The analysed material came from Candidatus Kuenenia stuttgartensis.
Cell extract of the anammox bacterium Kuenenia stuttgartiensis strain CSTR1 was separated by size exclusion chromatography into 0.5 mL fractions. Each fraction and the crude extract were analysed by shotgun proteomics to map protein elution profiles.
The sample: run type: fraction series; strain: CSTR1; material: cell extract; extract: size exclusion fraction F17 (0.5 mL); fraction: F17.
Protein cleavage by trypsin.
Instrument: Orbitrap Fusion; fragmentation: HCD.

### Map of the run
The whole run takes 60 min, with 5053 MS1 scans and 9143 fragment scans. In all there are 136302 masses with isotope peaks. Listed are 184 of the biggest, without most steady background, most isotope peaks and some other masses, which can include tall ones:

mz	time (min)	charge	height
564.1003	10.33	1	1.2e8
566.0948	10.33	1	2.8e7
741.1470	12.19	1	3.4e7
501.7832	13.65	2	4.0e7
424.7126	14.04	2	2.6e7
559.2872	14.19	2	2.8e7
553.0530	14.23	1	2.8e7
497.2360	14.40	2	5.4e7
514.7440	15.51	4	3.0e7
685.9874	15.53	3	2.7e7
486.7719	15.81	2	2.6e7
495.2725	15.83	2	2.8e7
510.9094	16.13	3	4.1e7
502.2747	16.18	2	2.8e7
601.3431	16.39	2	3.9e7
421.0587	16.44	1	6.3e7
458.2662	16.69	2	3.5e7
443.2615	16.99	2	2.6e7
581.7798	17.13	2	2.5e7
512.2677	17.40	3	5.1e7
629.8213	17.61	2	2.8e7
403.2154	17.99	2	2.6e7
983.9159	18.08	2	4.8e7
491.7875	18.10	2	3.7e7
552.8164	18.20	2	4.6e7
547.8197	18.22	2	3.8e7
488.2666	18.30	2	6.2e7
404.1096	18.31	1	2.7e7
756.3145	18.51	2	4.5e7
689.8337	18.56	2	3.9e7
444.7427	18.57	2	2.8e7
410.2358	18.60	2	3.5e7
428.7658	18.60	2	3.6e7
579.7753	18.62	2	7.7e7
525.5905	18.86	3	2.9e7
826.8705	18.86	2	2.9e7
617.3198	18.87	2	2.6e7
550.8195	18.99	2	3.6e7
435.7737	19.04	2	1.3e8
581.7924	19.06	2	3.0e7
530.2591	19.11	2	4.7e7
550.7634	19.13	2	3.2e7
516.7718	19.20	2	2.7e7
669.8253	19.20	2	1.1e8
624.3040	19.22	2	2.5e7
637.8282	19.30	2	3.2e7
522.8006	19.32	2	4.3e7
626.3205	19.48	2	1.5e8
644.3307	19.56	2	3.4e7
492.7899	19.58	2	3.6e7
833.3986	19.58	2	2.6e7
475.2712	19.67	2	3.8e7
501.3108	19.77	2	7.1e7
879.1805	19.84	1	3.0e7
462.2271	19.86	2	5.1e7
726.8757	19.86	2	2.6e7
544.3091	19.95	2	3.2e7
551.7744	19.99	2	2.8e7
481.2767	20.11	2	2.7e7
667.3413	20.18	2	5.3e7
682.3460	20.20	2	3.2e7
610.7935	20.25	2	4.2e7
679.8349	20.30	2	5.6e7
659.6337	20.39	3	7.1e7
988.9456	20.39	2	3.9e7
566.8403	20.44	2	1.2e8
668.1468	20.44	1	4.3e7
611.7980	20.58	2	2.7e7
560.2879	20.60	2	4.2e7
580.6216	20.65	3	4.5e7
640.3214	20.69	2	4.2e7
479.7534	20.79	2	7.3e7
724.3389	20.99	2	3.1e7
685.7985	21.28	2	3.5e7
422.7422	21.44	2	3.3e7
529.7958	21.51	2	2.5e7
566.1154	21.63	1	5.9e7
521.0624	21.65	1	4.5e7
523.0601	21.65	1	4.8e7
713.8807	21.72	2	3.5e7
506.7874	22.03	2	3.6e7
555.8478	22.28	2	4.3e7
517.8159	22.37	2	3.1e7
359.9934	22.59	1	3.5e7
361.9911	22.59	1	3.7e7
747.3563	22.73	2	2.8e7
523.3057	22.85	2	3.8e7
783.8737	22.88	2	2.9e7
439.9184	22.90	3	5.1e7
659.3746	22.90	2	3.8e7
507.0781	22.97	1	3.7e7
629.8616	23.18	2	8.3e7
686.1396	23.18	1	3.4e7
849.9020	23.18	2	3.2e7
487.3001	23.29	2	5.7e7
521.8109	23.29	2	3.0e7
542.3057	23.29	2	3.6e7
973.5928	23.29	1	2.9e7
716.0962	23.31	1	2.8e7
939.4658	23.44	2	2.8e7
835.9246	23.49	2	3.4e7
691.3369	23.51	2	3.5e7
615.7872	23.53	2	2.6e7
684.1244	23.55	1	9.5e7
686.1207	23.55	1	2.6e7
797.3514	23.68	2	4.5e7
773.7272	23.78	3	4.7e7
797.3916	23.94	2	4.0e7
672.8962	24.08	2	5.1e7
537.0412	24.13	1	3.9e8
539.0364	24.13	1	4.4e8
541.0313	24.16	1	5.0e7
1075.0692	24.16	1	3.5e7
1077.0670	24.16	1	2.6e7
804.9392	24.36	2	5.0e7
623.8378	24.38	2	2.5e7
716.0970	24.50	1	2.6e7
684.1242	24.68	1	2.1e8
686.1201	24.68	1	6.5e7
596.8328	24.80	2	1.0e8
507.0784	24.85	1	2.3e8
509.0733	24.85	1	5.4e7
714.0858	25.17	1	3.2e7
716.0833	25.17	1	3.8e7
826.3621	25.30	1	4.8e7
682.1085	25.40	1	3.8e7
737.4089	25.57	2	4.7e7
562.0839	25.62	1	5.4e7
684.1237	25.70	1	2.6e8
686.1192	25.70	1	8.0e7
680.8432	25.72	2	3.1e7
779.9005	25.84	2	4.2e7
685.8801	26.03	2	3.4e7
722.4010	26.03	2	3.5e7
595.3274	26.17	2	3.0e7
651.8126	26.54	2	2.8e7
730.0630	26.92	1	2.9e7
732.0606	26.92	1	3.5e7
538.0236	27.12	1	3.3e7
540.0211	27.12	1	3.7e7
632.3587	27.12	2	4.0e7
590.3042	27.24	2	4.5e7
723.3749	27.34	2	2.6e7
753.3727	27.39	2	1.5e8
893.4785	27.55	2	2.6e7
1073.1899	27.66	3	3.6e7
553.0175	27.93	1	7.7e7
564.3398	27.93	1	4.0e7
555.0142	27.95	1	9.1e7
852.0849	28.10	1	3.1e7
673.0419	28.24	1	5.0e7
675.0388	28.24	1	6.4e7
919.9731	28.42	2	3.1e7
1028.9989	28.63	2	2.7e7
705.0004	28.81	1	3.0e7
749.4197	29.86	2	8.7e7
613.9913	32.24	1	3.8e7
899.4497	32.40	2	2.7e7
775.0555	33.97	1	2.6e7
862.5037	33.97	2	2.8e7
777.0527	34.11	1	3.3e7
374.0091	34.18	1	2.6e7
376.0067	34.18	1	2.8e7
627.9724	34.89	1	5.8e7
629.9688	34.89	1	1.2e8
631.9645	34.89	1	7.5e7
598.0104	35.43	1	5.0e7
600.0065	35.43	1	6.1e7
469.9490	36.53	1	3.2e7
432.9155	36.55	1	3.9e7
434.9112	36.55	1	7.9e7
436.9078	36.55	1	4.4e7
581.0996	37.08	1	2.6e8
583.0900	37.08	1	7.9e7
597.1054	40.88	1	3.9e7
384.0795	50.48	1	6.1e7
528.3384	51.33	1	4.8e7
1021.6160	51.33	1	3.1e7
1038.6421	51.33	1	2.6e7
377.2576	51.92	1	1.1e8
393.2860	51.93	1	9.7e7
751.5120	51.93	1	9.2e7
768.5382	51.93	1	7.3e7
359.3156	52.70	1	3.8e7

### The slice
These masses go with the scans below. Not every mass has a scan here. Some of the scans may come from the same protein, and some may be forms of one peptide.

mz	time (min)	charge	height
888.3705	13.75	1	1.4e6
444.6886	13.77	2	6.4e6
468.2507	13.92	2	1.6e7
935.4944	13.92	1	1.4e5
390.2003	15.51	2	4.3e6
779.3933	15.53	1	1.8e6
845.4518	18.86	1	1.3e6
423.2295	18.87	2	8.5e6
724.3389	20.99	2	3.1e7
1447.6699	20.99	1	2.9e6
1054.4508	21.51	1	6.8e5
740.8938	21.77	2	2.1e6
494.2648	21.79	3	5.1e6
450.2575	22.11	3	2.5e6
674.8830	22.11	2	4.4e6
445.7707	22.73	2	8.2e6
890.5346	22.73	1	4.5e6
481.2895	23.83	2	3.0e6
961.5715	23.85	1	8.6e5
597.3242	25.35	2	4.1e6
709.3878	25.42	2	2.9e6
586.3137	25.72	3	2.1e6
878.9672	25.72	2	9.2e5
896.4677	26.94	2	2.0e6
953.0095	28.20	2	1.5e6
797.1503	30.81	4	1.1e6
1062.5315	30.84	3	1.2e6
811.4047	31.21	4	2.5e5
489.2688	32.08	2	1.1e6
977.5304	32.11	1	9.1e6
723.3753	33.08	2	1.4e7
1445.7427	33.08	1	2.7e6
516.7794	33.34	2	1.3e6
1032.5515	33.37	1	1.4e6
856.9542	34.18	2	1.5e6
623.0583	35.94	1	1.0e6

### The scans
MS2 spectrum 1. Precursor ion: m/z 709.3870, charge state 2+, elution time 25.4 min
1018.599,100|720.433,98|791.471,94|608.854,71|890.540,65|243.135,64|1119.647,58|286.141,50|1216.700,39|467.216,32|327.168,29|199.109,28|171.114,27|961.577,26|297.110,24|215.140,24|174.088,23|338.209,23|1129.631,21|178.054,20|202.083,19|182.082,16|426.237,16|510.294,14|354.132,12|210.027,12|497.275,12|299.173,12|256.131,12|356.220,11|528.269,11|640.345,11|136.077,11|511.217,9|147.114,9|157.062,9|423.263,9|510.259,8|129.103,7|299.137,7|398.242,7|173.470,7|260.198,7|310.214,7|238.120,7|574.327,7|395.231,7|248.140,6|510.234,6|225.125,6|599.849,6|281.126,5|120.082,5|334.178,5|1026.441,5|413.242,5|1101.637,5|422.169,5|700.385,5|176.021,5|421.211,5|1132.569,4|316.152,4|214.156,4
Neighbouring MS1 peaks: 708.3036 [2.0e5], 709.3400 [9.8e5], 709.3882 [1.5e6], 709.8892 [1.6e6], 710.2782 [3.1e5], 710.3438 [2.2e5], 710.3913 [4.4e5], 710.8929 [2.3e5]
Possible peptides:
#1 NSPTGAVAPLSYLK, probability 0.99
Assigned peaks:
  129.10 y1-H2O
  136.08 immonium Y
  147.11 y1
  171.11 internal-AV
  174.09 a2
  199.11 internal-PT
  202.08 b2
  238.12 internal-PTG-H2O
  256.13 internal-PTG
  260.20 y2
  281.13 b3-H2O
  286.14 internal-SPT
  299.14 b3
  299.17 internal-GAVA
  327.17 internal-PTGA
  423.26 y3
  426.24 internal-PTGAV
  497.28 internal-PTGAVA
  510.23 b6-H2O
  510.29 y4
  511.22 b6-NH3
  574.33 internal-PLSYL
  599.85 y12-H2O^2
  608.85 y12^2
  700.39 precursor-H2O^2
  720.43 y6
  791.47 y7
  890.54 y8
  961.58 y9
  1018.60 y10
  1101.64 y11-H2O
  1119.65 y11
  1216.70 y12

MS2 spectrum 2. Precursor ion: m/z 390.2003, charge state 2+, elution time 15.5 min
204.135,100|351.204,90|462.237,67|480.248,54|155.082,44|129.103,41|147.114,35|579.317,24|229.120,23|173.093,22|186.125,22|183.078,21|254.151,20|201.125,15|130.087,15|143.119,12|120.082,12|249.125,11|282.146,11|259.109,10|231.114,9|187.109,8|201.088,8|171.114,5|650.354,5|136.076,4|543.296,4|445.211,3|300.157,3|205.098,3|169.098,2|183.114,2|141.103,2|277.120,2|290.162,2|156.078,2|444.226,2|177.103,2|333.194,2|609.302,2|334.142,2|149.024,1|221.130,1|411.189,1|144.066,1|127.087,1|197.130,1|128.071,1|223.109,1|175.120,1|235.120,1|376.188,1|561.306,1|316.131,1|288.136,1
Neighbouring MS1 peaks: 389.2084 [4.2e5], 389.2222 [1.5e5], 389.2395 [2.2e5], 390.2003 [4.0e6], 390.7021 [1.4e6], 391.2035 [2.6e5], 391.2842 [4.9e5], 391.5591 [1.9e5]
Possible peptides:
#1 EAVEFGK, probability 0.99
Assigned peaks:
  120.08 immonium F
  129.10 y1-H2O
  130.09 y1-NH3
  143.12 internal-AV-CO
  147.11 y1
  171.11 internal-AV
  173.09 a2
  177.10 internal-FG-CO
  183.08 b2-H2O
  186.13 y2-H2O
  187.11 y2-NH3
  201.09 b2
  201.13 internal-VE-CO
  204.14 y2
  205.10 internal-FG
  229.12 internal-VE
  249.13 internal-EF-CO
  259.11 internal-EF-H2O
  277.12 internal-EF
  282.15 b3-H2O
  290.16 y5^2
  300.16 b3
  316.13 internal-EFG-H2O
  333.19 y3-H2O
  334.14 internal-EFG
  351.20 y3
  376.19 internal-VEF
  411.19 b4-H2O
  462.24 y4-H2O
  480.25 y4
  561.31 y5-H2O
  579.32 y5
  650.35 y6

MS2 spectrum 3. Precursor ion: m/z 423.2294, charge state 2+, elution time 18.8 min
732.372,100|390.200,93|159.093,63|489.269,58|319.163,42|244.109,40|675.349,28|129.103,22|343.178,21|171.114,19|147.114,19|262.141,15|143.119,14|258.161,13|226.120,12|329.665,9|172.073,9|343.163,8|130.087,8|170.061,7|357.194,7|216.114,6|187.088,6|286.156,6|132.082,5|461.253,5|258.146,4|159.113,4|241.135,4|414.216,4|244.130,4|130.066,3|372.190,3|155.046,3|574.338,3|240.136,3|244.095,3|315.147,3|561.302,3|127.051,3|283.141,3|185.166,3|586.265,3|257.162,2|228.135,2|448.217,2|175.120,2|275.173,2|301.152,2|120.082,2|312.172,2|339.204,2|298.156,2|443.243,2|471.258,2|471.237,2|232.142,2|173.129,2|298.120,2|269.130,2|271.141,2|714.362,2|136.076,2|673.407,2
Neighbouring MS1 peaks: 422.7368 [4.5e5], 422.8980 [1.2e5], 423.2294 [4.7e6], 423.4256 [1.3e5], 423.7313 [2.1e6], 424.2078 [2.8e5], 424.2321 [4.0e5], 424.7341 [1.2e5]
Possible peptides:
#1 IGWVAGDK, probability 0.99
Assigned peaks:
  129.10 y1-H2O
  130.09 y1-NH3
  143.12 a2
  147.11 y1
  159.09 immonium W
  171.11 b2
  187.09 y4-NH3^2
  216.11 internal-GW-CO
  228.14 internal-VAG
  244.10 internal-AGD
  244.11 internal-GW
  244.13 y2-H2O
  258.16 internal-WV-CO
  262.14 y2
  286.16 internal-WV
  301.15 y3-H2O
  319.16 y3
  329.67 y6-NH3^2
  343.16 internal-VAGD
  343.18 internal-GWV
  357.19 b3
  372.19 y4-H2O
  390.20 y4
  414.22 internal-GWVA
  471.26 y5-H2O
  489.27 y5
  675.35 y6
  714.36 y7-H2O
  732.37 y7

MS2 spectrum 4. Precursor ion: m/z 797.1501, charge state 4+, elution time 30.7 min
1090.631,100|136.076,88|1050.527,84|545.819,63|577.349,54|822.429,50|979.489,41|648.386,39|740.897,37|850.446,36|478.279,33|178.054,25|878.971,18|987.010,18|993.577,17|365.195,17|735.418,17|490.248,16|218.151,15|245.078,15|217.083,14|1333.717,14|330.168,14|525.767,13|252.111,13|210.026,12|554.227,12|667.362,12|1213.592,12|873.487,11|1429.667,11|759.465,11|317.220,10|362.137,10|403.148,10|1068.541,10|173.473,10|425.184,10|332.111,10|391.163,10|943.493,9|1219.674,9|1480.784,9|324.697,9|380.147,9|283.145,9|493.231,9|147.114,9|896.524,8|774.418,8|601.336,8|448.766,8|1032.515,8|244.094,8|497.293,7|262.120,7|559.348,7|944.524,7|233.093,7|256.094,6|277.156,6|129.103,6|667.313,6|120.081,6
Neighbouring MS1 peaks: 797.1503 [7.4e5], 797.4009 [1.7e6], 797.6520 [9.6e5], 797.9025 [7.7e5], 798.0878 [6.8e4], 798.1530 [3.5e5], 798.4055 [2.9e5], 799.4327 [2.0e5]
Possible peptides:
#1 HNIIVASDEAYSEIYFNEPPHSILEVAK, probability 0.99
Assigned peaks:
  120.08 immonium F
  129.10 y1-H2O
  136.08 immonium Y
  147.11 y1
  217.08 internal-SE
  218.15 y2
  244.09 internal-NE
  245.08 internal-DE
  252.11 b2
  262.12 internal-FN
  277.16 internal-IY
  317.22 y3
  324.70 b6^2
  330.17 internal-SEI
  332.11 internal-SDE
  362.14 internal-YSE-H2O
  365.20 b3
  380.15 internal-YSE
  391.16 internal-FNE
  403.15 internal-ASDE
  425.18 internal-YFN
  448.77 y8^2
  478.28 b4
  490.25 b9^2
  493.23 internal-YSEI
  497.29 y9^2
  525.77 b10^2
  545.82 y10^2
  554.23 internal-YFNE
  559.35 y5
  577.35 b5
  601.34 y11-H2O^2
  648.39 b6
  667.36 y12^2
  735.42 b7
  740.90 y13^2
  759.47 y7
  822.43 y14^2
  850.45 b8
  878.97 y15^2
  896.52 y8
  943.49 y16^2
  979.49 b9
  987.01 y17^2
  993.58 y9
  1032.52 b10-H2O
  1050.53 b10
  1068.54 y18^2
  1090.63 y10
  1213.59 b11
  1219.67 y11
  1333.72 y12
  1429.67 b13
  1480.78 y13

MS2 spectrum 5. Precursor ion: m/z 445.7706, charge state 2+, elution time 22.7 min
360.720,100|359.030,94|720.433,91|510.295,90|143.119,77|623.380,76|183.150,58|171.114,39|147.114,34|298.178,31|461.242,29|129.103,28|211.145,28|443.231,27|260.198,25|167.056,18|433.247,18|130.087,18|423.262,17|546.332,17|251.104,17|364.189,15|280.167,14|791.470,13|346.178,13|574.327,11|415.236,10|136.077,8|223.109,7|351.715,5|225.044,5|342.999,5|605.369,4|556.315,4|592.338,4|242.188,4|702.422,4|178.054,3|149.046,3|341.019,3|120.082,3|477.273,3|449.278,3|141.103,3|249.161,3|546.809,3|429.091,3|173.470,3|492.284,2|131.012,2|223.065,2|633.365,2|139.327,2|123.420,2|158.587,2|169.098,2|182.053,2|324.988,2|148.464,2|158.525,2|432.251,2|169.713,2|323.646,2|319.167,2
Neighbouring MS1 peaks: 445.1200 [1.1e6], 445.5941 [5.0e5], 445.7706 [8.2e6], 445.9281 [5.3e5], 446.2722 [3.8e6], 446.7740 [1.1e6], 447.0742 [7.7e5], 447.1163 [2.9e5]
Compared with scan 1, the neutral mass is about 527.23 Da lighter. The peaks in common include scan 1's y1, y2, y3, y4, y6 and y7.
Possible peptides:
#1 VAPLSYLK, probability 0.99
Assigned peaks:
  129.10 y1-H2O
  130.09 y1-NH3
  136.08 immonium Y
  141.10 internal-AP-CO
  143.12 a2
  147.11 y1
  169.10 internal-AP
  171.11 b2
  183.15 internal-PL-CO
  211.15 internal-PL
  223.11 internal-SY-CO
  242.19 y2-H2O
  251.10 internal-SY
  260.20 y2
  280.17 internal-PLS-H2O
  298.18 internal-PLS
  346.18 internal-LSY-H2O
  351.72 y6-H2O^2
  360.72 y6^2
  364.19 internal-LSY
  423.26 y3
  461.24 internal-PLSY
  477.27 internal-LSYL
  492.28 y4-H2O
  510.30 y4
  574.33 internal-PLSYL
  605.37 y5-H2O
  623.38 y5
  702.42 y6-H2O
  720.43 y6
  791.47 y7

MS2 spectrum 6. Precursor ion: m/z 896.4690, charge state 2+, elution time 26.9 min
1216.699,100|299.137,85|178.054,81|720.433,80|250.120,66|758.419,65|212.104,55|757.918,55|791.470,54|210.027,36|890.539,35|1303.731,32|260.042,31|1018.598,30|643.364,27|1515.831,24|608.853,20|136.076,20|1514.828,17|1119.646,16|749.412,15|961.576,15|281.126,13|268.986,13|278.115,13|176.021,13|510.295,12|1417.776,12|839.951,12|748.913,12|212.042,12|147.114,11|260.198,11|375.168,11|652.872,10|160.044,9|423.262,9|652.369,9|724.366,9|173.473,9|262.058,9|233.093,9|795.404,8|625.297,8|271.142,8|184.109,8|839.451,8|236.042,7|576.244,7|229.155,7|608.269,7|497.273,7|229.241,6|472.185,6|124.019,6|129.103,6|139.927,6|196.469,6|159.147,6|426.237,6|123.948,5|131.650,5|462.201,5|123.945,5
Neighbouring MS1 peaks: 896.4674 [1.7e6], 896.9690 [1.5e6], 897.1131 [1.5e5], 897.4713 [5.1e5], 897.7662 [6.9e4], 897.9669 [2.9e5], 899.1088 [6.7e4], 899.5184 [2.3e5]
Against scan 1, this peptide measures about 374.16 Da heavier. Shared peaks include that scan's y6, y7, y8, y9, y10, y11, y12 and y12^2. Moved by the same mass: that scan's b2 to 576.24 (b5 here).
Possible peptides:
#1 NYPNSPTGAVAPLSYLK, probability 0.99
Assigned peaks:
  129.10 y1-H2O
  136.08 immonium Y
  147.11 y1
  184.11 internal-PN-CO
  212.10 internal-PN
  250.12 a2
  260.20 y2
  278.12 b2
  281.13 internal-PNS-H2O
  299.14 internal-PNS
  375.17 b3
  423.26 y3
  426.24 internal-PTGAV
  462.20 internal-YPNS
  472.19 b4-NH3
  497.27 internal-PTGAVA
  510.30 y4
  576.24 b5
  608.85 y12^2
  643.36 y13-H2O^2
  652.37 y13^2
  652.87 y13^2 iso1
  720.43 y6
  748.91 y15-H2O^2
  749.41 y15-H2O^2 iso1
  757.92 y15^2
  758.42 y15^2 iso1
  791.47 y7
  839.45 y16^2
  839.95 y16^2 iso1
  890.54 y8
  961.58 y9
  1018.60 y10
  1119.65 y11
  1216.70 y12
  1303.73 y13
  1417.78 y14
  1514.83 y15
  1515.83 y15 iso1

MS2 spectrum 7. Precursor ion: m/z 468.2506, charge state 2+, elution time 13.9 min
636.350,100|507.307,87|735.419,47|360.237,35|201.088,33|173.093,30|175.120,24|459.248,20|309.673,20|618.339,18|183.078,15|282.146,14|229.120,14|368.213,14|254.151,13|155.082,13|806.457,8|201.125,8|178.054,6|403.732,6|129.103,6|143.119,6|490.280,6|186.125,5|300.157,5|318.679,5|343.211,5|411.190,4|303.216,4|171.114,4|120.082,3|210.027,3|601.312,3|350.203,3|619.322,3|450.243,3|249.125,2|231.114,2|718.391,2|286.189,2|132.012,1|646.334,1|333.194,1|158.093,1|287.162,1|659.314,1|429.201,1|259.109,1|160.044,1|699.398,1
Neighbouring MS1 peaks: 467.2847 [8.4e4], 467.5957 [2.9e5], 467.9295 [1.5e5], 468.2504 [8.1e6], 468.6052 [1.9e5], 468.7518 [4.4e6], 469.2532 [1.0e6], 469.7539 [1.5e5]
Against scan 2, the neutral mass is about 156.10 Da heavier. Shared peaks include scan 2's b2 and b3. Moved by the same mass: scan 2's y1 to 303.22 (y2 here), y2 to 360.24 (y3 here), y3 to 507.31 (y4 here), y4 to 636.35 (y5 here), y5 to 735.42 (y6 here).
Possible peptides:
#1 EAVEFGKR, probability 0.99
Assigned peaks:
  120.08 immonium F
  143.12 internal-AV-CO
  158.09 y1-NH3
  171.11 internal-AV
  173.09 a2
  175.12 y1
  183.08 b2-H2O
  186.13 internal-GK
  201.09 b2
  201.13 internal-VE-CO
  229.12 internal-VE
  282.15 b3-H2O
  286.19 y2-NH3
  300.16 b3
  303.22 y2
  309.67 y5-H2O^2
  318.68 y5^2
  333.19 internal-FGK
  343.21 y3-NH3
  360.24 y3
  368.21 y6^2
  403.73 y7^2
  411.19 b4-H2O
  429.20 b4
  459.25 precursor-H2O^2
  490.28 y4-NH3
  507.31 y4
  618.34 y5-H2O
  619.32 y5-NH3
  636.35 y5
  718.39 y6-NH3
  735.42 y6
  806.46 y7

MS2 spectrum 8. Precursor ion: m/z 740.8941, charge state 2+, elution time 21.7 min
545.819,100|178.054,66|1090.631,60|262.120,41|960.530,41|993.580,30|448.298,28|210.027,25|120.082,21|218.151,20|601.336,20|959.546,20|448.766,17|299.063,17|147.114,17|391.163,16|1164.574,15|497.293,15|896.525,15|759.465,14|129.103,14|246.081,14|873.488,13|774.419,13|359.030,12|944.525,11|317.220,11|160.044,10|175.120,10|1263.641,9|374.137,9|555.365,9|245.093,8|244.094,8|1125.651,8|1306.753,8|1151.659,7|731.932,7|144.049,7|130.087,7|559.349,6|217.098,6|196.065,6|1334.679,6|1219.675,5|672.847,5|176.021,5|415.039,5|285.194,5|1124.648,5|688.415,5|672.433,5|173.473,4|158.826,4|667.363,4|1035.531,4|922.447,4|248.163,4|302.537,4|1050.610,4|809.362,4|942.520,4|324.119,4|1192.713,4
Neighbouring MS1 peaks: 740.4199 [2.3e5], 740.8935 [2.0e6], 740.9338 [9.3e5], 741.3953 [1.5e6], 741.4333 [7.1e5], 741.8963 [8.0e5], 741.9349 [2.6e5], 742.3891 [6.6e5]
Relative to scan 4, this peptide measures about 1704.80 Da lighter. Shared peaks include that scan's y8, y8^2, y9, y9^2, y10, y10^2, y11 and y12^2.
Possible peptides:
#1 FNEPPHSILEVAK, probability 0.99
Assigned peaks:
  120.08 immonium F
  129.10 y1-H2O
  130.09 y1-NH3
  147.11 y1
  218.15 y2
  244.09 internal-NE
  245.09 b2-NH3
  262.12 b2
  317.22 y3
  374.14 b3-NH3
  391.16 b3
  448.77 y8^2
  497.29 y9^2
  545.82 y10^2
  559.35 y5
  601.34 y11-H2O^2
  667.36 y12^2
  672.43 y6
  759.47 y7
  809.36 b7
  896.53 y8
  922.45 b8
  993.58 y9
  1035.53 b9
  1090.63 y10
  1164.57 b10
  1219.68 y11
  1263.64 b11
  1334.68 b12

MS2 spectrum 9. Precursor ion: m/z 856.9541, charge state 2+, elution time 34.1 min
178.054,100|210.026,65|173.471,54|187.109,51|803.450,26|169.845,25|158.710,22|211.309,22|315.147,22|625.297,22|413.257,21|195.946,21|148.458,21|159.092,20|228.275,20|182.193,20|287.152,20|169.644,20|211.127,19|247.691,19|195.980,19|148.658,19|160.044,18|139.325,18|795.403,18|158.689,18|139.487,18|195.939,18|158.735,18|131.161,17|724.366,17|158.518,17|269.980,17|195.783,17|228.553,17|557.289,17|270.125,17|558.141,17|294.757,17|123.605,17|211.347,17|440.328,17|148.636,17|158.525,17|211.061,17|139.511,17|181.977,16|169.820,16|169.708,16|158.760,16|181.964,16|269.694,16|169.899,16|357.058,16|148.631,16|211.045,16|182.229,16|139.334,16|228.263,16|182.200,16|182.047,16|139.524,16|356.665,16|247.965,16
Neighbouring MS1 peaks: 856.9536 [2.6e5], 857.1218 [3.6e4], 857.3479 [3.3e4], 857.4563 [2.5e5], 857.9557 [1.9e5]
Possible peptides:
#1 ILWLNYPNSPTGAVAP, probability 0.55
Assigned peaks:
  159.09 immonium W
  187.11 y2
  413.26 b3
  795.40 y9-H2O
  803.45 b6

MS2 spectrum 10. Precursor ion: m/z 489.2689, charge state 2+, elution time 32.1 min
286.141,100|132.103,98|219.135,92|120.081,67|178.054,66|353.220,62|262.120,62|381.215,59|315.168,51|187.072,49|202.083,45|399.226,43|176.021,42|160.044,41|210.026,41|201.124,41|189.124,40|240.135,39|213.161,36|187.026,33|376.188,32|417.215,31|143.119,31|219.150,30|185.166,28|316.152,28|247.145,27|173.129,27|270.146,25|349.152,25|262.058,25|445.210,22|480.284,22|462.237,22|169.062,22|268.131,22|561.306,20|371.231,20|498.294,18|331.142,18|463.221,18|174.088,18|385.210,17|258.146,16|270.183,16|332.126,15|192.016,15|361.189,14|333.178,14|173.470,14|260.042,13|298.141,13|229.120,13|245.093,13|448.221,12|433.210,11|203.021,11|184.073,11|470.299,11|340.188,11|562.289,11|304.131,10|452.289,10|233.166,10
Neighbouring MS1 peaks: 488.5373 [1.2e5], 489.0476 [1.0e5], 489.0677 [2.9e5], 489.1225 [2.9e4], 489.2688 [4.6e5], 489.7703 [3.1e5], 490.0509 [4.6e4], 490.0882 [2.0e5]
Possible peptides:
#1 EGVIVFNSL, probability 0.99
Assigned peaks:
  120.08 immonium F
  132.10 y1
  169.06 b2-H2O
  174.09 internal-NS-CO
  184.07 internal-NS-H2O
  185.17 internal-VI-CO
  187.07 b2
  201.12 y2-H2O
  202.08 internal-NS
  213.16 internal-VI
  219.14 y2
  219.15 internal-VF-CO
  247.15 internal-VF
  258.15 a3
  262.12 internal-FN
  268.13 b3-H2O
  270.18 internal-GVI
  286.14 b3
  315.17 y3-H2O
  316.15 y3-NH3
  331.14 internal-FNS-H2O
  333.18 y3
  349.15 internal-FNS
  361.19 internal-VFN
  371.23 a4
  381.22 b4-H2O
  399.23 b4
  448.22 internal-VFNS
  462.24 y4-H2O
  463.22 y4-NH3
  470.30 a5
  480.28 b5-H2O
  498.29 b5
  561.31 y5-H2O
  562.29 y5-NH3

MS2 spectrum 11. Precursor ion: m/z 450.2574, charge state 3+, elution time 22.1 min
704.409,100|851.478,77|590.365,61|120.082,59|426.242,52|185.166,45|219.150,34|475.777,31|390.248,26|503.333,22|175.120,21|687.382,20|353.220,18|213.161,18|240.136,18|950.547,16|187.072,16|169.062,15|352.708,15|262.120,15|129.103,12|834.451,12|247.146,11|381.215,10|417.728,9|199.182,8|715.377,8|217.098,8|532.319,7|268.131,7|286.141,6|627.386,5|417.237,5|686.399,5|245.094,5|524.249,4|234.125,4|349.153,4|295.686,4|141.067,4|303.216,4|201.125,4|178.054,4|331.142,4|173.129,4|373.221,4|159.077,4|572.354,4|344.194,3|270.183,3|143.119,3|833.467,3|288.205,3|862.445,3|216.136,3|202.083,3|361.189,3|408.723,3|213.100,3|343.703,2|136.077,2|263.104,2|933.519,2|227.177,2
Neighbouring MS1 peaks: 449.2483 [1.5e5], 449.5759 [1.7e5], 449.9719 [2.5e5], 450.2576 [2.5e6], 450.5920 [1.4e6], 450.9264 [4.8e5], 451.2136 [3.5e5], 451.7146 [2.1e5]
Compared with scan 10, this peptide measures about 371.23 Da heavier. Recurring here: scan 10's b2 and b3. Moved by the same mass: that scan's y1 to 503.33 (y4 here), y2 to 590.37 (y5 here), y3 to 704.41 (y6 here).
Possible peptides:
#1 EGVIVFNSLSKR, probability 0.99
Assigned peaks:
  120.08 immonium F
  159.08 a2
  169.06 b2-H2O
  173.13 internal-SL-CO
  175.12 y1
  185.17 internal-VI-CO
  187.07 b2
  201.13 internal-SL
  202.08 internal-NS
  213.16 internal-VI
  216.14 internal-SK
  219.15 internal-VF-CO
  234.13 internal-FN-CO
  247.15 internal-VF
  262.12 internal-FN
  268.13 b3-H2O
  270.18 internal-GVI
  286.14 b3
  295.69 y5^2
  303.22 y2
  331.14 internal-FNS-H2O
  343.70 y6-H2O^2
  344.19 y6-NH3^2
  349.15 internal-FNS
  352.71 y6^2
  361.19 internal-VFN
  373.22 y3-NH3
  381.22 b4-H2O
  390.25 y3
  417.24 y7-H2O^2
  417.73 y7-NH3^2
  426.24 y7^2
  475.78 y8^2
  503.33 y4
  532.32 y9^2
  572.35 y5-H2O
  590.37 y5
  686.40 y6-H2O
  687.38 y6-NH3
  704.41 y6
  833.47 y7-H2O
  834.45 y7-NH3
  851.48 y7
  933.52 y8-NH3
  950.55 y8

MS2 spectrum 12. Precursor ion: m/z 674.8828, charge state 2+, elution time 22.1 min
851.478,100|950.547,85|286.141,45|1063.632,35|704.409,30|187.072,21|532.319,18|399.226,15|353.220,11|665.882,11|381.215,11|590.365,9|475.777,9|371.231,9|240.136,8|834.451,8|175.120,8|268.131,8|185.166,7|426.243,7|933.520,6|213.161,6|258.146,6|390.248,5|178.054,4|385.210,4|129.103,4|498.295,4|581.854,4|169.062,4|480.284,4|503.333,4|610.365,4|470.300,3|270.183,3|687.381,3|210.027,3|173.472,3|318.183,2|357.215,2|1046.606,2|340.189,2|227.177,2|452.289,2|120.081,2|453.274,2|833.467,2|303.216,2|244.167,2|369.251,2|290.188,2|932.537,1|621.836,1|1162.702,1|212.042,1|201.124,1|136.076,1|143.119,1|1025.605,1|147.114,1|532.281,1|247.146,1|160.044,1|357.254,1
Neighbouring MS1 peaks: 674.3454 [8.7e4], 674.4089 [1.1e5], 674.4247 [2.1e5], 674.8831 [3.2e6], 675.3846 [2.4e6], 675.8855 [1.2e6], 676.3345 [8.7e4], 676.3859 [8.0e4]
Same neutral mass as scan 11, in a different charge state and at about the same time. Shared peaks include scan 11's y4, y5, y6, y7, y7^2, y8, y8^2 and y9^2.
Possible peptides:
#1 EGVIVFNSLSKR, probability 0.99
Assigned peaks:
  120.08 immonium F
  169.06 b2-H2O
  175.12 y1
  185.17 internal-VI-CO
  187.07 b2
  201.12 internal-SL
  213.16 internal-VI
  247.15 internal-VF
  258.15 a3
  268.13 b3-H2O
  270.18 internal-GVI
  286.14 b3
  303.22 y2
  369.25 internal-GVIV
  371.23 a4
  381.22 b4-H2O
  390.25 y3
  399.23 b4
  426.24 y7^2
  470.30 a5
  475.78 y8^2
  480.28 b5-H2O
  498.30 b5
  503.33 y4
  532.32 y9^2
  581.85 y10^2
  590.37 y5
  610.37 y11^2
  665.88 precursor-H2O^2
  687.38 y6-NH3
  704.41 y6
  833.47 y7-H2O
  834.45 y7-NH3
  851.48 y7
  932.54 y8-H2O
  933.52 y8-NH3
  950.55 y8
  1046.61 y9-NH3
  1063.63 y9
  1162.70 y10

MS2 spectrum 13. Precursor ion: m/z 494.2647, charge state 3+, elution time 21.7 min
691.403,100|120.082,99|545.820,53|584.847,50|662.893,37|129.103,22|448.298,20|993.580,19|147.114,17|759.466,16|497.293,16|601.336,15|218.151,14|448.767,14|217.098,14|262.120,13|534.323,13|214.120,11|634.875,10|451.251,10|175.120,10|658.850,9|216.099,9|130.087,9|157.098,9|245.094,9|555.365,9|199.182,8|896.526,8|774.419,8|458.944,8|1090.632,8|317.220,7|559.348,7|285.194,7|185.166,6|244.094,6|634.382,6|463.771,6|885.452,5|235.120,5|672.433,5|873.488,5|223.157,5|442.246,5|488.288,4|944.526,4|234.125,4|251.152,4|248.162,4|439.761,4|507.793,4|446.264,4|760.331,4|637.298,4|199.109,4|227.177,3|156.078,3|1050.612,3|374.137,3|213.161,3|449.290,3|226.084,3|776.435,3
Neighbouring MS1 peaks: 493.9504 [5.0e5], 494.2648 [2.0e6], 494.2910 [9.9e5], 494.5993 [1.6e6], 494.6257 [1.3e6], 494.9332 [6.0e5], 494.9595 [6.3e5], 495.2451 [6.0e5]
The same neutral mass as scan 8, in a different charge state and at about the same time. The peaks in common include that scan's y6, y7, y8, y8^2, y9, y9^2, y10 and y10^2.
Possible peptides:
#1 FNEPPHSILEVAK, probability 0.99
Assigned peaks:
  120.08 immonium F
  129.10 y1-H2O
  130.09 y1-NH3
  147.11 y1
  199.18 internal-IL-CO
  216.10 internal-NE-CO
  218.15 y2
  226.08 internal-NE-H2O
  227.18 internal-IL
  234.13 a2
  235.12 internal-PH
  244.09 internal-NE
  245.09 b2-NH3
  262.12 b2
  317.22 y3
  374.14 b3-NH3
  439.76 y8-H2O^2
  446.26 y4
  448.77 y8^2
  488.29 y9-H2O^2
  497.29 y9^2
  545.82 y10^2
  559.35 y5
  601.34 y11-H2O^2
  658.85 y12-NH3^2
  672.43 y6
  759.47 y7
  896.53 y8
  993.58 y9
  1090.63 y10

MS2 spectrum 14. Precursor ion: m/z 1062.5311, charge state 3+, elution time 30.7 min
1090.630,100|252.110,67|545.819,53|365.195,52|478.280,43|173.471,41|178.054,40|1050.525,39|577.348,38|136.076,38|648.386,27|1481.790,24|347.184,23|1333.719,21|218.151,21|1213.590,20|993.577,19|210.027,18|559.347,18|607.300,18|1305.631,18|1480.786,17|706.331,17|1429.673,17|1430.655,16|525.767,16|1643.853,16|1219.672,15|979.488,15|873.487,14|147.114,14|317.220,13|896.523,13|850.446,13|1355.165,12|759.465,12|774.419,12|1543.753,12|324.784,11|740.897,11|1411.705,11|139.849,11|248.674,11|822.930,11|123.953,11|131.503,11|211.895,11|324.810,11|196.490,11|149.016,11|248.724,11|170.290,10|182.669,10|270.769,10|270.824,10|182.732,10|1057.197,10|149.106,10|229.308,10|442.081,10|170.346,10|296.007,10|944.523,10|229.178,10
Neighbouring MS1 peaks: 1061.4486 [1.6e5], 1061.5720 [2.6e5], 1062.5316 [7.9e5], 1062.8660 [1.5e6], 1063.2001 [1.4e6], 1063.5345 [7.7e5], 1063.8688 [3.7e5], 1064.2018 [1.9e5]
Same neutral mass as scan 4, in a different charge state and at about the same time. The peaks in common include scan 4's y8, y9, y10, y10^2, y11, y12, y13 and y13^2.
Possible peptides:
#1 HNIIVASDEAYSEIYFNEPPHSILEVAK, probability 0.99
Assigned peaks:
  136.08 immonium Y
  147.11 y1
  218.15 y2
  252.11 b2
  317.22 y3
  347.18 b3-H2O
  365.20 b3
  478.28 b4
  525.77 b10^2
  545.82 y10^2
  559.35 y5
  577.35 b5
  607.30 b11^2
  648.39 b6
  706.33 b13-H2O^2
  740.90 y13^2
  759.47 y7
  850.45 b8
  896.52 y8
  979.49 b9
  993.58 y9
  1050.53 b10
  1090.63 y10
  1213.59 b11
  1219.67 y11
  1333.72 y12
  1429.67 b13
  1480.79 y13
  1481.79 y13 iso1
  1643.85 y14

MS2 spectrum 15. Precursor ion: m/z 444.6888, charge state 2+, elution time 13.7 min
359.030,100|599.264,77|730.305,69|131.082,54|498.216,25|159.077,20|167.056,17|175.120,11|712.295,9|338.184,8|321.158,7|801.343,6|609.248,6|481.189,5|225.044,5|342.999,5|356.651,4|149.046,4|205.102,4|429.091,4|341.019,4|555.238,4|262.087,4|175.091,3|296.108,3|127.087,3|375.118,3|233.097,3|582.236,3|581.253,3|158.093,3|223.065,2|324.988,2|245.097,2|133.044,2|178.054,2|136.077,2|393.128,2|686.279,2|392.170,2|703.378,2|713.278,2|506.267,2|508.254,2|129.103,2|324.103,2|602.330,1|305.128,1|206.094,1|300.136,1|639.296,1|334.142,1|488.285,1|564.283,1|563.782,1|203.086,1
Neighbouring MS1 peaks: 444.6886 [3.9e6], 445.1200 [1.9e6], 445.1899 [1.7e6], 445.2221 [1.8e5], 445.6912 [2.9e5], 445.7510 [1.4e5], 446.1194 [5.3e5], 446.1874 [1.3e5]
Possible peptides:
#1 SAMTC(cam)YR, probability 0.99
Assigned peaks:
  131.08 a2
  133.04 immonium C(cam)
  136.08 immonium Y
  158.09 y1-NH3
  159.08 b2
  175.09 internal-AM-CO
  175.12 y1
  203.09 internal-AM
  205.10 internal-MT-CO
  233.10 internal-MT
  262.09 internal-TC(cam)
  296.11 internal-C(cam)Y-CO
  300.14 y4^2
  321.16 y2-NH3
  324.10 internal-C(cam)Y
  338.18 y2
  356.65 y5-H2O^2
  375.12 internal-MTC(cam)-H2O
  392.17 y6-H2O^2
  393.13 internal-MTC(cam)
  481.19 y3-NH3
  498.22 y3
  581.25 y4-H2O
  582.24 y4-NH3
  599.26 y4
  712.30 y5-H2O
  713.28 y5-NH3
  730.31 y5
  801.34 y6

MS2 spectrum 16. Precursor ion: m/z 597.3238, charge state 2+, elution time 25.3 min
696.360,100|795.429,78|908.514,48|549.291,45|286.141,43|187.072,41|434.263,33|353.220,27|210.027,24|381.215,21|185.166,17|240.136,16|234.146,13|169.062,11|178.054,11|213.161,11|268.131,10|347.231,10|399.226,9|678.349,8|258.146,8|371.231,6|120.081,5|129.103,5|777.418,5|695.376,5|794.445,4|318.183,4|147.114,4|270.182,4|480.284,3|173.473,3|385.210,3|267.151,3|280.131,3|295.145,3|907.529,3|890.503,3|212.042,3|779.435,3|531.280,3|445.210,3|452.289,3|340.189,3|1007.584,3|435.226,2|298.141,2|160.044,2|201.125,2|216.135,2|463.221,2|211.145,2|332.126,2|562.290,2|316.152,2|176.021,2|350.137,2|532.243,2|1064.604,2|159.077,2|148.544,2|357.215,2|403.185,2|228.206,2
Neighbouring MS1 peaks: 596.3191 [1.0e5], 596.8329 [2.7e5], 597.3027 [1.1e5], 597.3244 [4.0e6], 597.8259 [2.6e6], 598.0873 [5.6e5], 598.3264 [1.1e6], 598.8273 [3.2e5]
Against scan 11, the neutral mass is about 155.12 Da lighter. Recurring here: that scan's b2 and b3. Shifted by that mass: that scan's y6 to 549.29 (y5 here), y7 to 696.36 (y6 here), y8 to 795.43 (y7 here).
Possible peptides:
#1 EGVIVFN(deam)SLSK, probability 0.99
Assigned peaks:
  120.08 immonium F
  129.10 y1-H2O
  147.11 y1
  159.08 a2
  169.06 b2-H2O
  185.17 internal-VI-CO
  187.07 b2
  201.13 internal-SL
  213.16 internal-VI
  216.14 y2-H2O
  234.15 y2
  258.15 a3
  268.13 b3-H2O
  270.18 internal-GVI
  286.14 b3
  298.14 internal-N(deam)SL-H2O
  316.15 internal-N(deam)SL
  332.13 internal-FN(deam)S-H2O
  347.23 y3
  350.14 internal-FN(deam)S
  371.23 a4
  381.22 b4-H2O
  399.23 b4
  403.19 internal-N(deam)SLS
  434.26 y4
  463.22 internal-FN(deam)SL
  480.28 b5-H2O
  531.28 y5-H2O
  549.29 y5
  678.35 y6-H2O
  696.36 y6
  777.42 y7-H2O
  795.43 y7
  890.50 y8-H2O
  908.51 y8
  1007.58 y9
  1064.60 y10

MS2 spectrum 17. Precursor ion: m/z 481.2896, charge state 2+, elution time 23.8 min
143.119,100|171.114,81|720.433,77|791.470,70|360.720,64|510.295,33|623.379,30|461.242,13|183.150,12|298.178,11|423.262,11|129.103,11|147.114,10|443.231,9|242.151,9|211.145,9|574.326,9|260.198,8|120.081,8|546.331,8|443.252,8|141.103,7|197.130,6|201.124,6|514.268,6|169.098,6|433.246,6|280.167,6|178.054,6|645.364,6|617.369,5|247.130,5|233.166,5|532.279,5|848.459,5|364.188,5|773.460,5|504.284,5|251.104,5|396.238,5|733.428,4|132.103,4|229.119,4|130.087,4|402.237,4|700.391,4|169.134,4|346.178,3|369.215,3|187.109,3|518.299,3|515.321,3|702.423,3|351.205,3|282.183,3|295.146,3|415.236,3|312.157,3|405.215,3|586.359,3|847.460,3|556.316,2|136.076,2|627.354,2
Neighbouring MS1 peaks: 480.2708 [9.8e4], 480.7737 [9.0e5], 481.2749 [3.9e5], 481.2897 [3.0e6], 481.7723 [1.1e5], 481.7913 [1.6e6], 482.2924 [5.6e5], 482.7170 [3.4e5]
Relative to scan 5, this peptide measures about 71.04 Da heavier. Shared peaks include scan 5's y1, y2, y3, y4, y5, y6, y6^2 and y7. Shifted by that mass: that scan's b2 to 242.15 (b3 here).
Possible peptides:
#1 AVAPLSYLK, probability 0.99
Assigned peaks:
  129.10 y1-H2O
  130.09 y1-NH3
  136.08 immonium Y
  141.10 internal-AP-CO
  143.12 a2
  147.11 y1
  169.10 internal-AP
  171.11 b2
  183.15 internal-PL-CO
  201.12 internal-LS
  211.15 internal-PL
  242.15 b3
  251.10 internal-SY
  260.20 y2
  280.17 internal-PLS-H2O
  282.18 internal-APL
  298.18 internal-PLS
  346.18 internal-LSY-H2O
  360.72 y6^2
  364.19 internal-LSY
  369.22 internal-APLS
  396.24 y7^2
  423.26 y3
  461.24 internal-PLSY
  510.30 y4
  574.33 internal-PLSYL
  623.38 y5
  702.42 y6-H2O
  720.43 y6
  773.46 y7-H2O
  791.47 y7

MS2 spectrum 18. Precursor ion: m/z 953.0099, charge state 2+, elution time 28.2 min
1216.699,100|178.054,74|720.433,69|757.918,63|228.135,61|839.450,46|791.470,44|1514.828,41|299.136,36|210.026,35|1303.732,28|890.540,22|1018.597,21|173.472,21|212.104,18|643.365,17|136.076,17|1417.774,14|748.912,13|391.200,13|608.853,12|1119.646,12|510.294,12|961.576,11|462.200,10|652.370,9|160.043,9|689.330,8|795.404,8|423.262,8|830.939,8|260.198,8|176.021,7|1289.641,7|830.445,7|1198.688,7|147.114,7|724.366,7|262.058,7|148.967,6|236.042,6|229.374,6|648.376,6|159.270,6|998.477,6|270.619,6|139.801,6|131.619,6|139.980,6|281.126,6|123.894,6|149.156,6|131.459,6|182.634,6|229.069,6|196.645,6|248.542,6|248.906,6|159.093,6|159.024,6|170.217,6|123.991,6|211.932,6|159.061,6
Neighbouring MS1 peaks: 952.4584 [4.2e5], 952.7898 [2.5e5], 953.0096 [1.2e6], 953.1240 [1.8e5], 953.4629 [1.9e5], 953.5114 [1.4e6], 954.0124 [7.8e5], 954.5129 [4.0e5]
Against scan 6, this peptide measures about 113.08 Da heavier. The peaks in common include scan 6's y12, y12^2, y13, y13^2, y14, y15, y15^2 and y16^2. Moved by the same mass: that scan's b2 to 391.20 (b3 here), b5 to 689.33 (b6 here).
Possible peptides:
#1 LNYPNSPTGAVAPLSYLK, probability 0.99
Assigned peaks:
  136.08 immonium Y
  147.11 y1
  212.10 internal-PN
  228.14 b2
  260.20 y2
  281.13 internal-PNS-H2O
  299.14 internal-PNS
  391.20 b3
  423.26 y3
  462.20 internal-YPNS
  510.29 y4
  608.85 y12^2
  643.37 y13-H2O^2
  652.37 y13^2
  689.33 b6
  720.43 y6
  748.91 y15-H2O^2
  757.92 y15^2
  791.47 y7
  830.45 y16-H2O^2
  830.94 y16-NH3^2
  839.45 y16^2
  890.54 y8
  961.58 y9
  1018.60 y10
  1119.65 y11
  1198.69 y12-H2O
  1216.70 y12
  1303.73 y13
  1417.77 y14
  1514.83 y15

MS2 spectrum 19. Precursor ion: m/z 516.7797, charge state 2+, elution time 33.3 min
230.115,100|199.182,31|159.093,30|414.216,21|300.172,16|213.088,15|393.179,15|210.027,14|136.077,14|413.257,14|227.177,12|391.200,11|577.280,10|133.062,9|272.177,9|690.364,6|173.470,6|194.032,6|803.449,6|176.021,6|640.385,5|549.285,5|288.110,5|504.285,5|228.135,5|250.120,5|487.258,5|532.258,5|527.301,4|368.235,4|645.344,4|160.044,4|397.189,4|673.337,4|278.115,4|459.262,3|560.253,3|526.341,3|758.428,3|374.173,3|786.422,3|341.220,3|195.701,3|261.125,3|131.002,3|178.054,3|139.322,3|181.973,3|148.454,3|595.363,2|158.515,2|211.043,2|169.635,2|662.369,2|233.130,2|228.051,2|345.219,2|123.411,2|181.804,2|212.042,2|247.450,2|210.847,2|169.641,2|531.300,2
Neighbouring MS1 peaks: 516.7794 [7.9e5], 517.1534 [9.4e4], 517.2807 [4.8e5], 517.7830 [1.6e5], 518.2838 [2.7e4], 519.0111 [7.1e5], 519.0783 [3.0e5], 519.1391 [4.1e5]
Possible peptides:
#1 ILWLNYPN, probability 0.99
Assigned peaks:
  133.06 y1
  136.08 immonium Y
  159.09 immonium W
  199.18 a2
  213.09 y2-NH3
  227.18 b2
  228.14 internal-LN
  230.12 y2
  233.13 internal-YP-CO
  250.12 internal-NY-CO
  261.13 internal-YP
  272.18 internal-LW-CO
  278.12 internal-NY
  300.17 internal-LW
  391.20 internal-LNY
  393.18 y3
  413.26 b3
  414.22 internal-WLN
  526.34 b4
  527.30 internal-LWLN
  577.28 internal-WLNY
  640.39 b5
  786.42 b6-NH3
  803.45 b6

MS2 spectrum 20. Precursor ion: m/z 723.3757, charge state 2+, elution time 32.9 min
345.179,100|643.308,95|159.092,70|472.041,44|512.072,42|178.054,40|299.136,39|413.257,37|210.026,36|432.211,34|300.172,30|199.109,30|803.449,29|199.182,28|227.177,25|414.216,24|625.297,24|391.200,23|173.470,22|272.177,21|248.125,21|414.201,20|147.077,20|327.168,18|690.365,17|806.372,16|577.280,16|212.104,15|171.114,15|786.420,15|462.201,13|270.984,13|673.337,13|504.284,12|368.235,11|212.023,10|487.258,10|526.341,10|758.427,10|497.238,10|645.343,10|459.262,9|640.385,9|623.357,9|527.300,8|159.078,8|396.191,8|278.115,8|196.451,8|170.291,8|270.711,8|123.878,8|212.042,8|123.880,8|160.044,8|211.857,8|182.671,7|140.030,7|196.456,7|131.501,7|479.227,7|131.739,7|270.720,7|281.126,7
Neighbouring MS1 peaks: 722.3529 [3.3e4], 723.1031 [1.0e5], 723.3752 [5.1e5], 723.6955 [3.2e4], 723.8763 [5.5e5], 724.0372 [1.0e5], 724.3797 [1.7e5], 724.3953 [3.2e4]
Compared with scan 19, the neutral mass is about 413.19 Da heavier. The peaks in common include scan 19's b2, b3, b4, b5 and b6. Moved by the same mass: scan 19's y2 to 643.31 (y7 here), y3 to 806.37 (y8 here).
Possible peptides:
#1 ILWLNYPNSPTGA, probability 0.99
Assigned peaks:
  147.08 y2
  159.08 internal-TG
  159.09 immonium W
  171.11 internal-PT-CO
  199.11 internal-PT
  199.18 a2
  212.10 internal-PN
  227.18 b2
  248.13 y3
  272.18 internal-LW-CO
  278.12 internal-NY
  281.13 internal-PNS-H2O
  299.14 internal-PNS
  300.17 internal-LW
  327.17 y4-H2O
  345.18 y4
  391.20 internal-LNY
  396.19 internal-PNSP
  413.26 b3
  414.20 y5-H2O
  414.22 internal-WLN
  432.21 y5
  462.20 internal-YPNS
  497.24 internal-PNSPT
  526.34 b4
  527.30 internal-LWLN
  577.28 internal-WLNY
  623.36 b5-NH3
  625.30 y7-H2O
  640.39 b5
  643.31 y7
  786.42 b6-NH3
  803.45 b6
  806.37 y8

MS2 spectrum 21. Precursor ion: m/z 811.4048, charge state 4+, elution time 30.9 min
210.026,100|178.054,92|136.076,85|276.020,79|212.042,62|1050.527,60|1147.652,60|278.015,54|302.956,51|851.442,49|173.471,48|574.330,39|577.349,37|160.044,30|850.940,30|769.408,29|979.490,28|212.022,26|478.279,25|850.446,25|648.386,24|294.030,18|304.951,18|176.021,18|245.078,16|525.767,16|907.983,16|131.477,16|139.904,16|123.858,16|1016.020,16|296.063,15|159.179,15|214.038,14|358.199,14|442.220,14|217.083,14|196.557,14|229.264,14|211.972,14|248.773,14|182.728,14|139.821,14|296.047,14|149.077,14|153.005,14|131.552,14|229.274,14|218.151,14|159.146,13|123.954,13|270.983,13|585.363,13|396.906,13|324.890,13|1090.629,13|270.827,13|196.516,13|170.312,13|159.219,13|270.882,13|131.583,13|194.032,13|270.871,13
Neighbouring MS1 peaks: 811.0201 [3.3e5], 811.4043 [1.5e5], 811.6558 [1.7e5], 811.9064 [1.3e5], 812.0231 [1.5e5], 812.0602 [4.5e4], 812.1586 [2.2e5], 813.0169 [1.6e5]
Possible peptides:
#1 HNIIVASDEAYSEIYFNEPPH(cam)SILEVAK, probability 0.35
Assigned peaks:
  136.08 immonium Y
  218.15 y2
  478.28 b4
  525.77 b10^2
  574.33 y10^2
  577.35 b5
  648.39 b6
  769.41 y13^2
  850.45 b8
  850.94 y14^2
  851.44 y14^2 iso1
  979.49 b9
  1050.53 b10
  1147.65 y10

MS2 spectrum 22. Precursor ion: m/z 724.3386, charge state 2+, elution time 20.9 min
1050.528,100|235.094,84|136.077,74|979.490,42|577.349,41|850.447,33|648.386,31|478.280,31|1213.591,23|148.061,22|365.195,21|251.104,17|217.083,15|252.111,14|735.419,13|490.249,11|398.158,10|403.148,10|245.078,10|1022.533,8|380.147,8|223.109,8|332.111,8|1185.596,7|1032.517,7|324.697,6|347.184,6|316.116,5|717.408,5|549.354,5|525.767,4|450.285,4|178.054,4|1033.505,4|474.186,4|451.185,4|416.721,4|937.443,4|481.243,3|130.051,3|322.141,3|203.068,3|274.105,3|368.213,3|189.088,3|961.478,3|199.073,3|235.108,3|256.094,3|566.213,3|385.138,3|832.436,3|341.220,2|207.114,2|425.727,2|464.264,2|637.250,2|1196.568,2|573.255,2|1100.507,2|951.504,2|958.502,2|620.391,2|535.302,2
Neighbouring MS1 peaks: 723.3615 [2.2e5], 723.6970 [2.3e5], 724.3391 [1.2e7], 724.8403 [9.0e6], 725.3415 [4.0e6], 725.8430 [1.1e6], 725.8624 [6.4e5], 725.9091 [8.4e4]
Against scan 4, this peptide measures about 1737.91 Da lighter. The peaks in common include that scan's b6^2, b7, b8, b9, b9^2, b10, b10^2 and b11.
Possible peptides:
#1 HNIIVASDEAYSE, probability 0.99
Assigned peaks:
  130.05 y1-H2O
  136.08 immonium Y
  148.06 y1
  203.07 internal-SD
  207.11 internal-AY-CO
  217.08 y2-H2O
  223.11 internal-YS-CO
  235.09 y2
  235.11 internal-AY
  245.08 internal-DE
  251.10 internal-YS
  252.11 b2
  256.09 internal-ASD-H2O
  274.11 internal-ASD
  316.12 internal-DEA
  322.14 internal-AYS
  324.70 b6^2
  332.11 internal-SDE
  341.22 internal-NII
  347.18 b3-H2O
  365.20 b3
  368.21 b7^2
  380.15 y3-H2O
  398.16 y3
  403.15 internal-ASDE
  416.72 b8-H2O^2
  425.73 b8^2
  450.29 a4
  451.19 y4-H2O
  478.28 b4
  481.24 b9-H2O^2
  490.25 b9^2
  525.77 b10^2
  549.35 a5
  577.35 b5
  620.39 a6
  648.39 b6
  717.41 b7-H2O
  735.42 b7
  832.44 b8-H2O
  850.45 b8
  961.48 b9-H2O
  979.49 b9
  1022.53 a10
  1032.52 b10-H2O
  1033.51 b10-NH3
  1050.53 b10
  1185.60 a11
  1196.57 y11
  1213.59 b11

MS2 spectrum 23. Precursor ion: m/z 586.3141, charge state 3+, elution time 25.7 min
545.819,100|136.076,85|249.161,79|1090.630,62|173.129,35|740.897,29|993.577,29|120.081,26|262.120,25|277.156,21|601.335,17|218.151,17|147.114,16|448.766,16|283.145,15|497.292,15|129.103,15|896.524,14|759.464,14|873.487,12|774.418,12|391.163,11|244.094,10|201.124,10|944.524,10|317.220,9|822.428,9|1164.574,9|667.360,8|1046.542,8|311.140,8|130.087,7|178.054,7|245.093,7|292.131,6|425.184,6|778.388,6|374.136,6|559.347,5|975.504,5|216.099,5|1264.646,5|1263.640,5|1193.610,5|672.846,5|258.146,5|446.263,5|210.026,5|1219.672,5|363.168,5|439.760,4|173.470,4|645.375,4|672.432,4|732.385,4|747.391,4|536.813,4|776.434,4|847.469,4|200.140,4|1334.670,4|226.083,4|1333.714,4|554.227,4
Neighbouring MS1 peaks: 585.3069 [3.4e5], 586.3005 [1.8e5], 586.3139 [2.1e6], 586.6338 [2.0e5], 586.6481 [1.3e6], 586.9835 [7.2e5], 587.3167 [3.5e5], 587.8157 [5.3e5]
Relative to scan 8, the neutral mass is about 276.15 Da heavier. Shared peaks include that scan's y8, y8^2, y9, y9^2, y10, y10^2, y11 and y12^2.
Possible peptides:
#1 IYFNEPPHSILEVAK, probability 0.99
Assigned peaks:
  120.08 immonium F
  129.10 y1-H2O
  130.09 y1-NH3
  136.08 immonium Y
  147.11 y1
  200.14 y2-H2O
  201.12 y2-NH3
  216.10 internal-NE-CO
  218.15 y2
  226.08 internal-NE-H2O
  244.09 internal-NE
  249.16 a2
  262.12 internal-FN
  277.16 b2
  283.15 internal-YF-CO
  311.14 internal-YF
  317.22 y3
  391.16 internal-FNE
  425.18 internal-YFN
  439.76 y8-H2O^2
  446.26 y4
  448.77 y8^2
  497.29 y9^2
  536.81 y10-H2O^2
  545.82 y10^2
  554.23 internal-YFNE
  559.35 y5
  601.34 y11-H2O^2
  645.38 internal-PPHSIL
  667.36 y12^2
  672.43 y6
  732.39 y13-NH3^2
  740.90 y13^2
  759.46 y7
  822.43 y14^2
  896.52 y8
  993.58 y9
  1090.63 y10
  1219.67 y11
  1333.71 y12

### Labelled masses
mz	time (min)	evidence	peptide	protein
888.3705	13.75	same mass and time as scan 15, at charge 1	SAMTC(cam)YR	dapC
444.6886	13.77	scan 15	SAMTC(cam)YR	dapC
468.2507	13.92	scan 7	EAVEFGKR	dapC
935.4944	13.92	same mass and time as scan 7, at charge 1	EAVEFGKR	dapC
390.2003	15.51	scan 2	EAVEFGK	dapC
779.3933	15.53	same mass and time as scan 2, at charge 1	EAVEFGK	dapC
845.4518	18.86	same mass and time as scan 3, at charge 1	IGWVAGDK	dapC
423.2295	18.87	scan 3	IGWVAGDK	dapC
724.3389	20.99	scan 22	HNIIVASDEAYSE	dapC
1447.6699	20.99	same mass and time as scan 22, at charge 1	HNIIVASDEAYSE	dapC
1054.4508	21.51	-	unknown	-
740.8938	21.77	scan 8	FNEPPHSILEVAK	dapC
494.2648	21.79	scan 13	FNEPPHSILEVAK	dapC
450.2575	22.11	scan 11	EGVIVFNSLSKR	dapC
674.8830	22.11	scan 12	EGVIVFNSLSKR	dapC
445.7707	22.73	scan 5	VAPLSYLK	dapC
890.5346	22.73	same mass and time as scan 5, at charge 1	VAPLSYLK	dapC
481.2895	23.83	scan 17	AVAPLSYLK	dapC
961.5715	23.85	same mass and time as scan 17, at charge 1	AVAPLSYLK	dapC
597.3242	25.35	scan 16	EGVIVFN(deam)SLSK	dapC
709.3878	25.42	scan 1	NSPTGAVAPLSYLK	dapC
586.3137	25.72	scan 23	IYFNEPPHSILEVAK	dapC
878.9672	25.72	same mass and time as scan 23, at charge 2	IYFNEPPHSILEVAK	dapC
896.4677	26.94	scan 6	NYPNSPTGAVAPLSYLK	dapC
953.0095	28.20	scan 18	LNYPNSPTGAVAPLSYLK	dapC
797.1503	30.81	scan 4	HNIIVASDEAYSEIYFNEPPHSILEVAK	dapC
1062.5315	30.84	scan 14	HNIIVASDEAYSEIYFNEPPHSILEVAK	dapC
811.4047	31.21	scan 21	HNIIVASDEAYSEIYFNEPPH(cam)SILEVAK (only a guess)	dapC, if the peptide is right
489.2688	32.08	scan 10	EGVIVFNSL	dapC
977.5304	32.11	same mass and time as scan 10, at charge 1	EGVIVFNSL	dapC
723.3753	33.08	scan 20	ILWLNYPNSPTGA	dapC
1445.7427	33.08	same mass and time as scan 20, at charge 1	ILWLNYPNSPTGA	dapC
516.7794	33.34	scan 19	ILWLNYPN	dapC
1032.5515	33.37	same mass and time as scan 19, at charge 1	ILWLNYPN	dapC
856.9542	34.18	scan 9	ILWLNYPNSPTGAVAP (uncertain)	dapC, if the peptide is right
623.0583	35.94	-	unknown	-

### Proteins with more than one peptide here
- Scans 1, 2, 3, 4, 5, 6, 7, 8, 10, 11, 12, 13, 14, 15, 16, 17, 18, 19, 20, 22 and 23: 18 peptides of LL-diaminopimelate aminotransferase (dapC, Q1Q3U7, Kuenenia stuttgartiensis). These scans cover residues 170-253 of its 395 residues. Scans 9 and 21 may belong here too.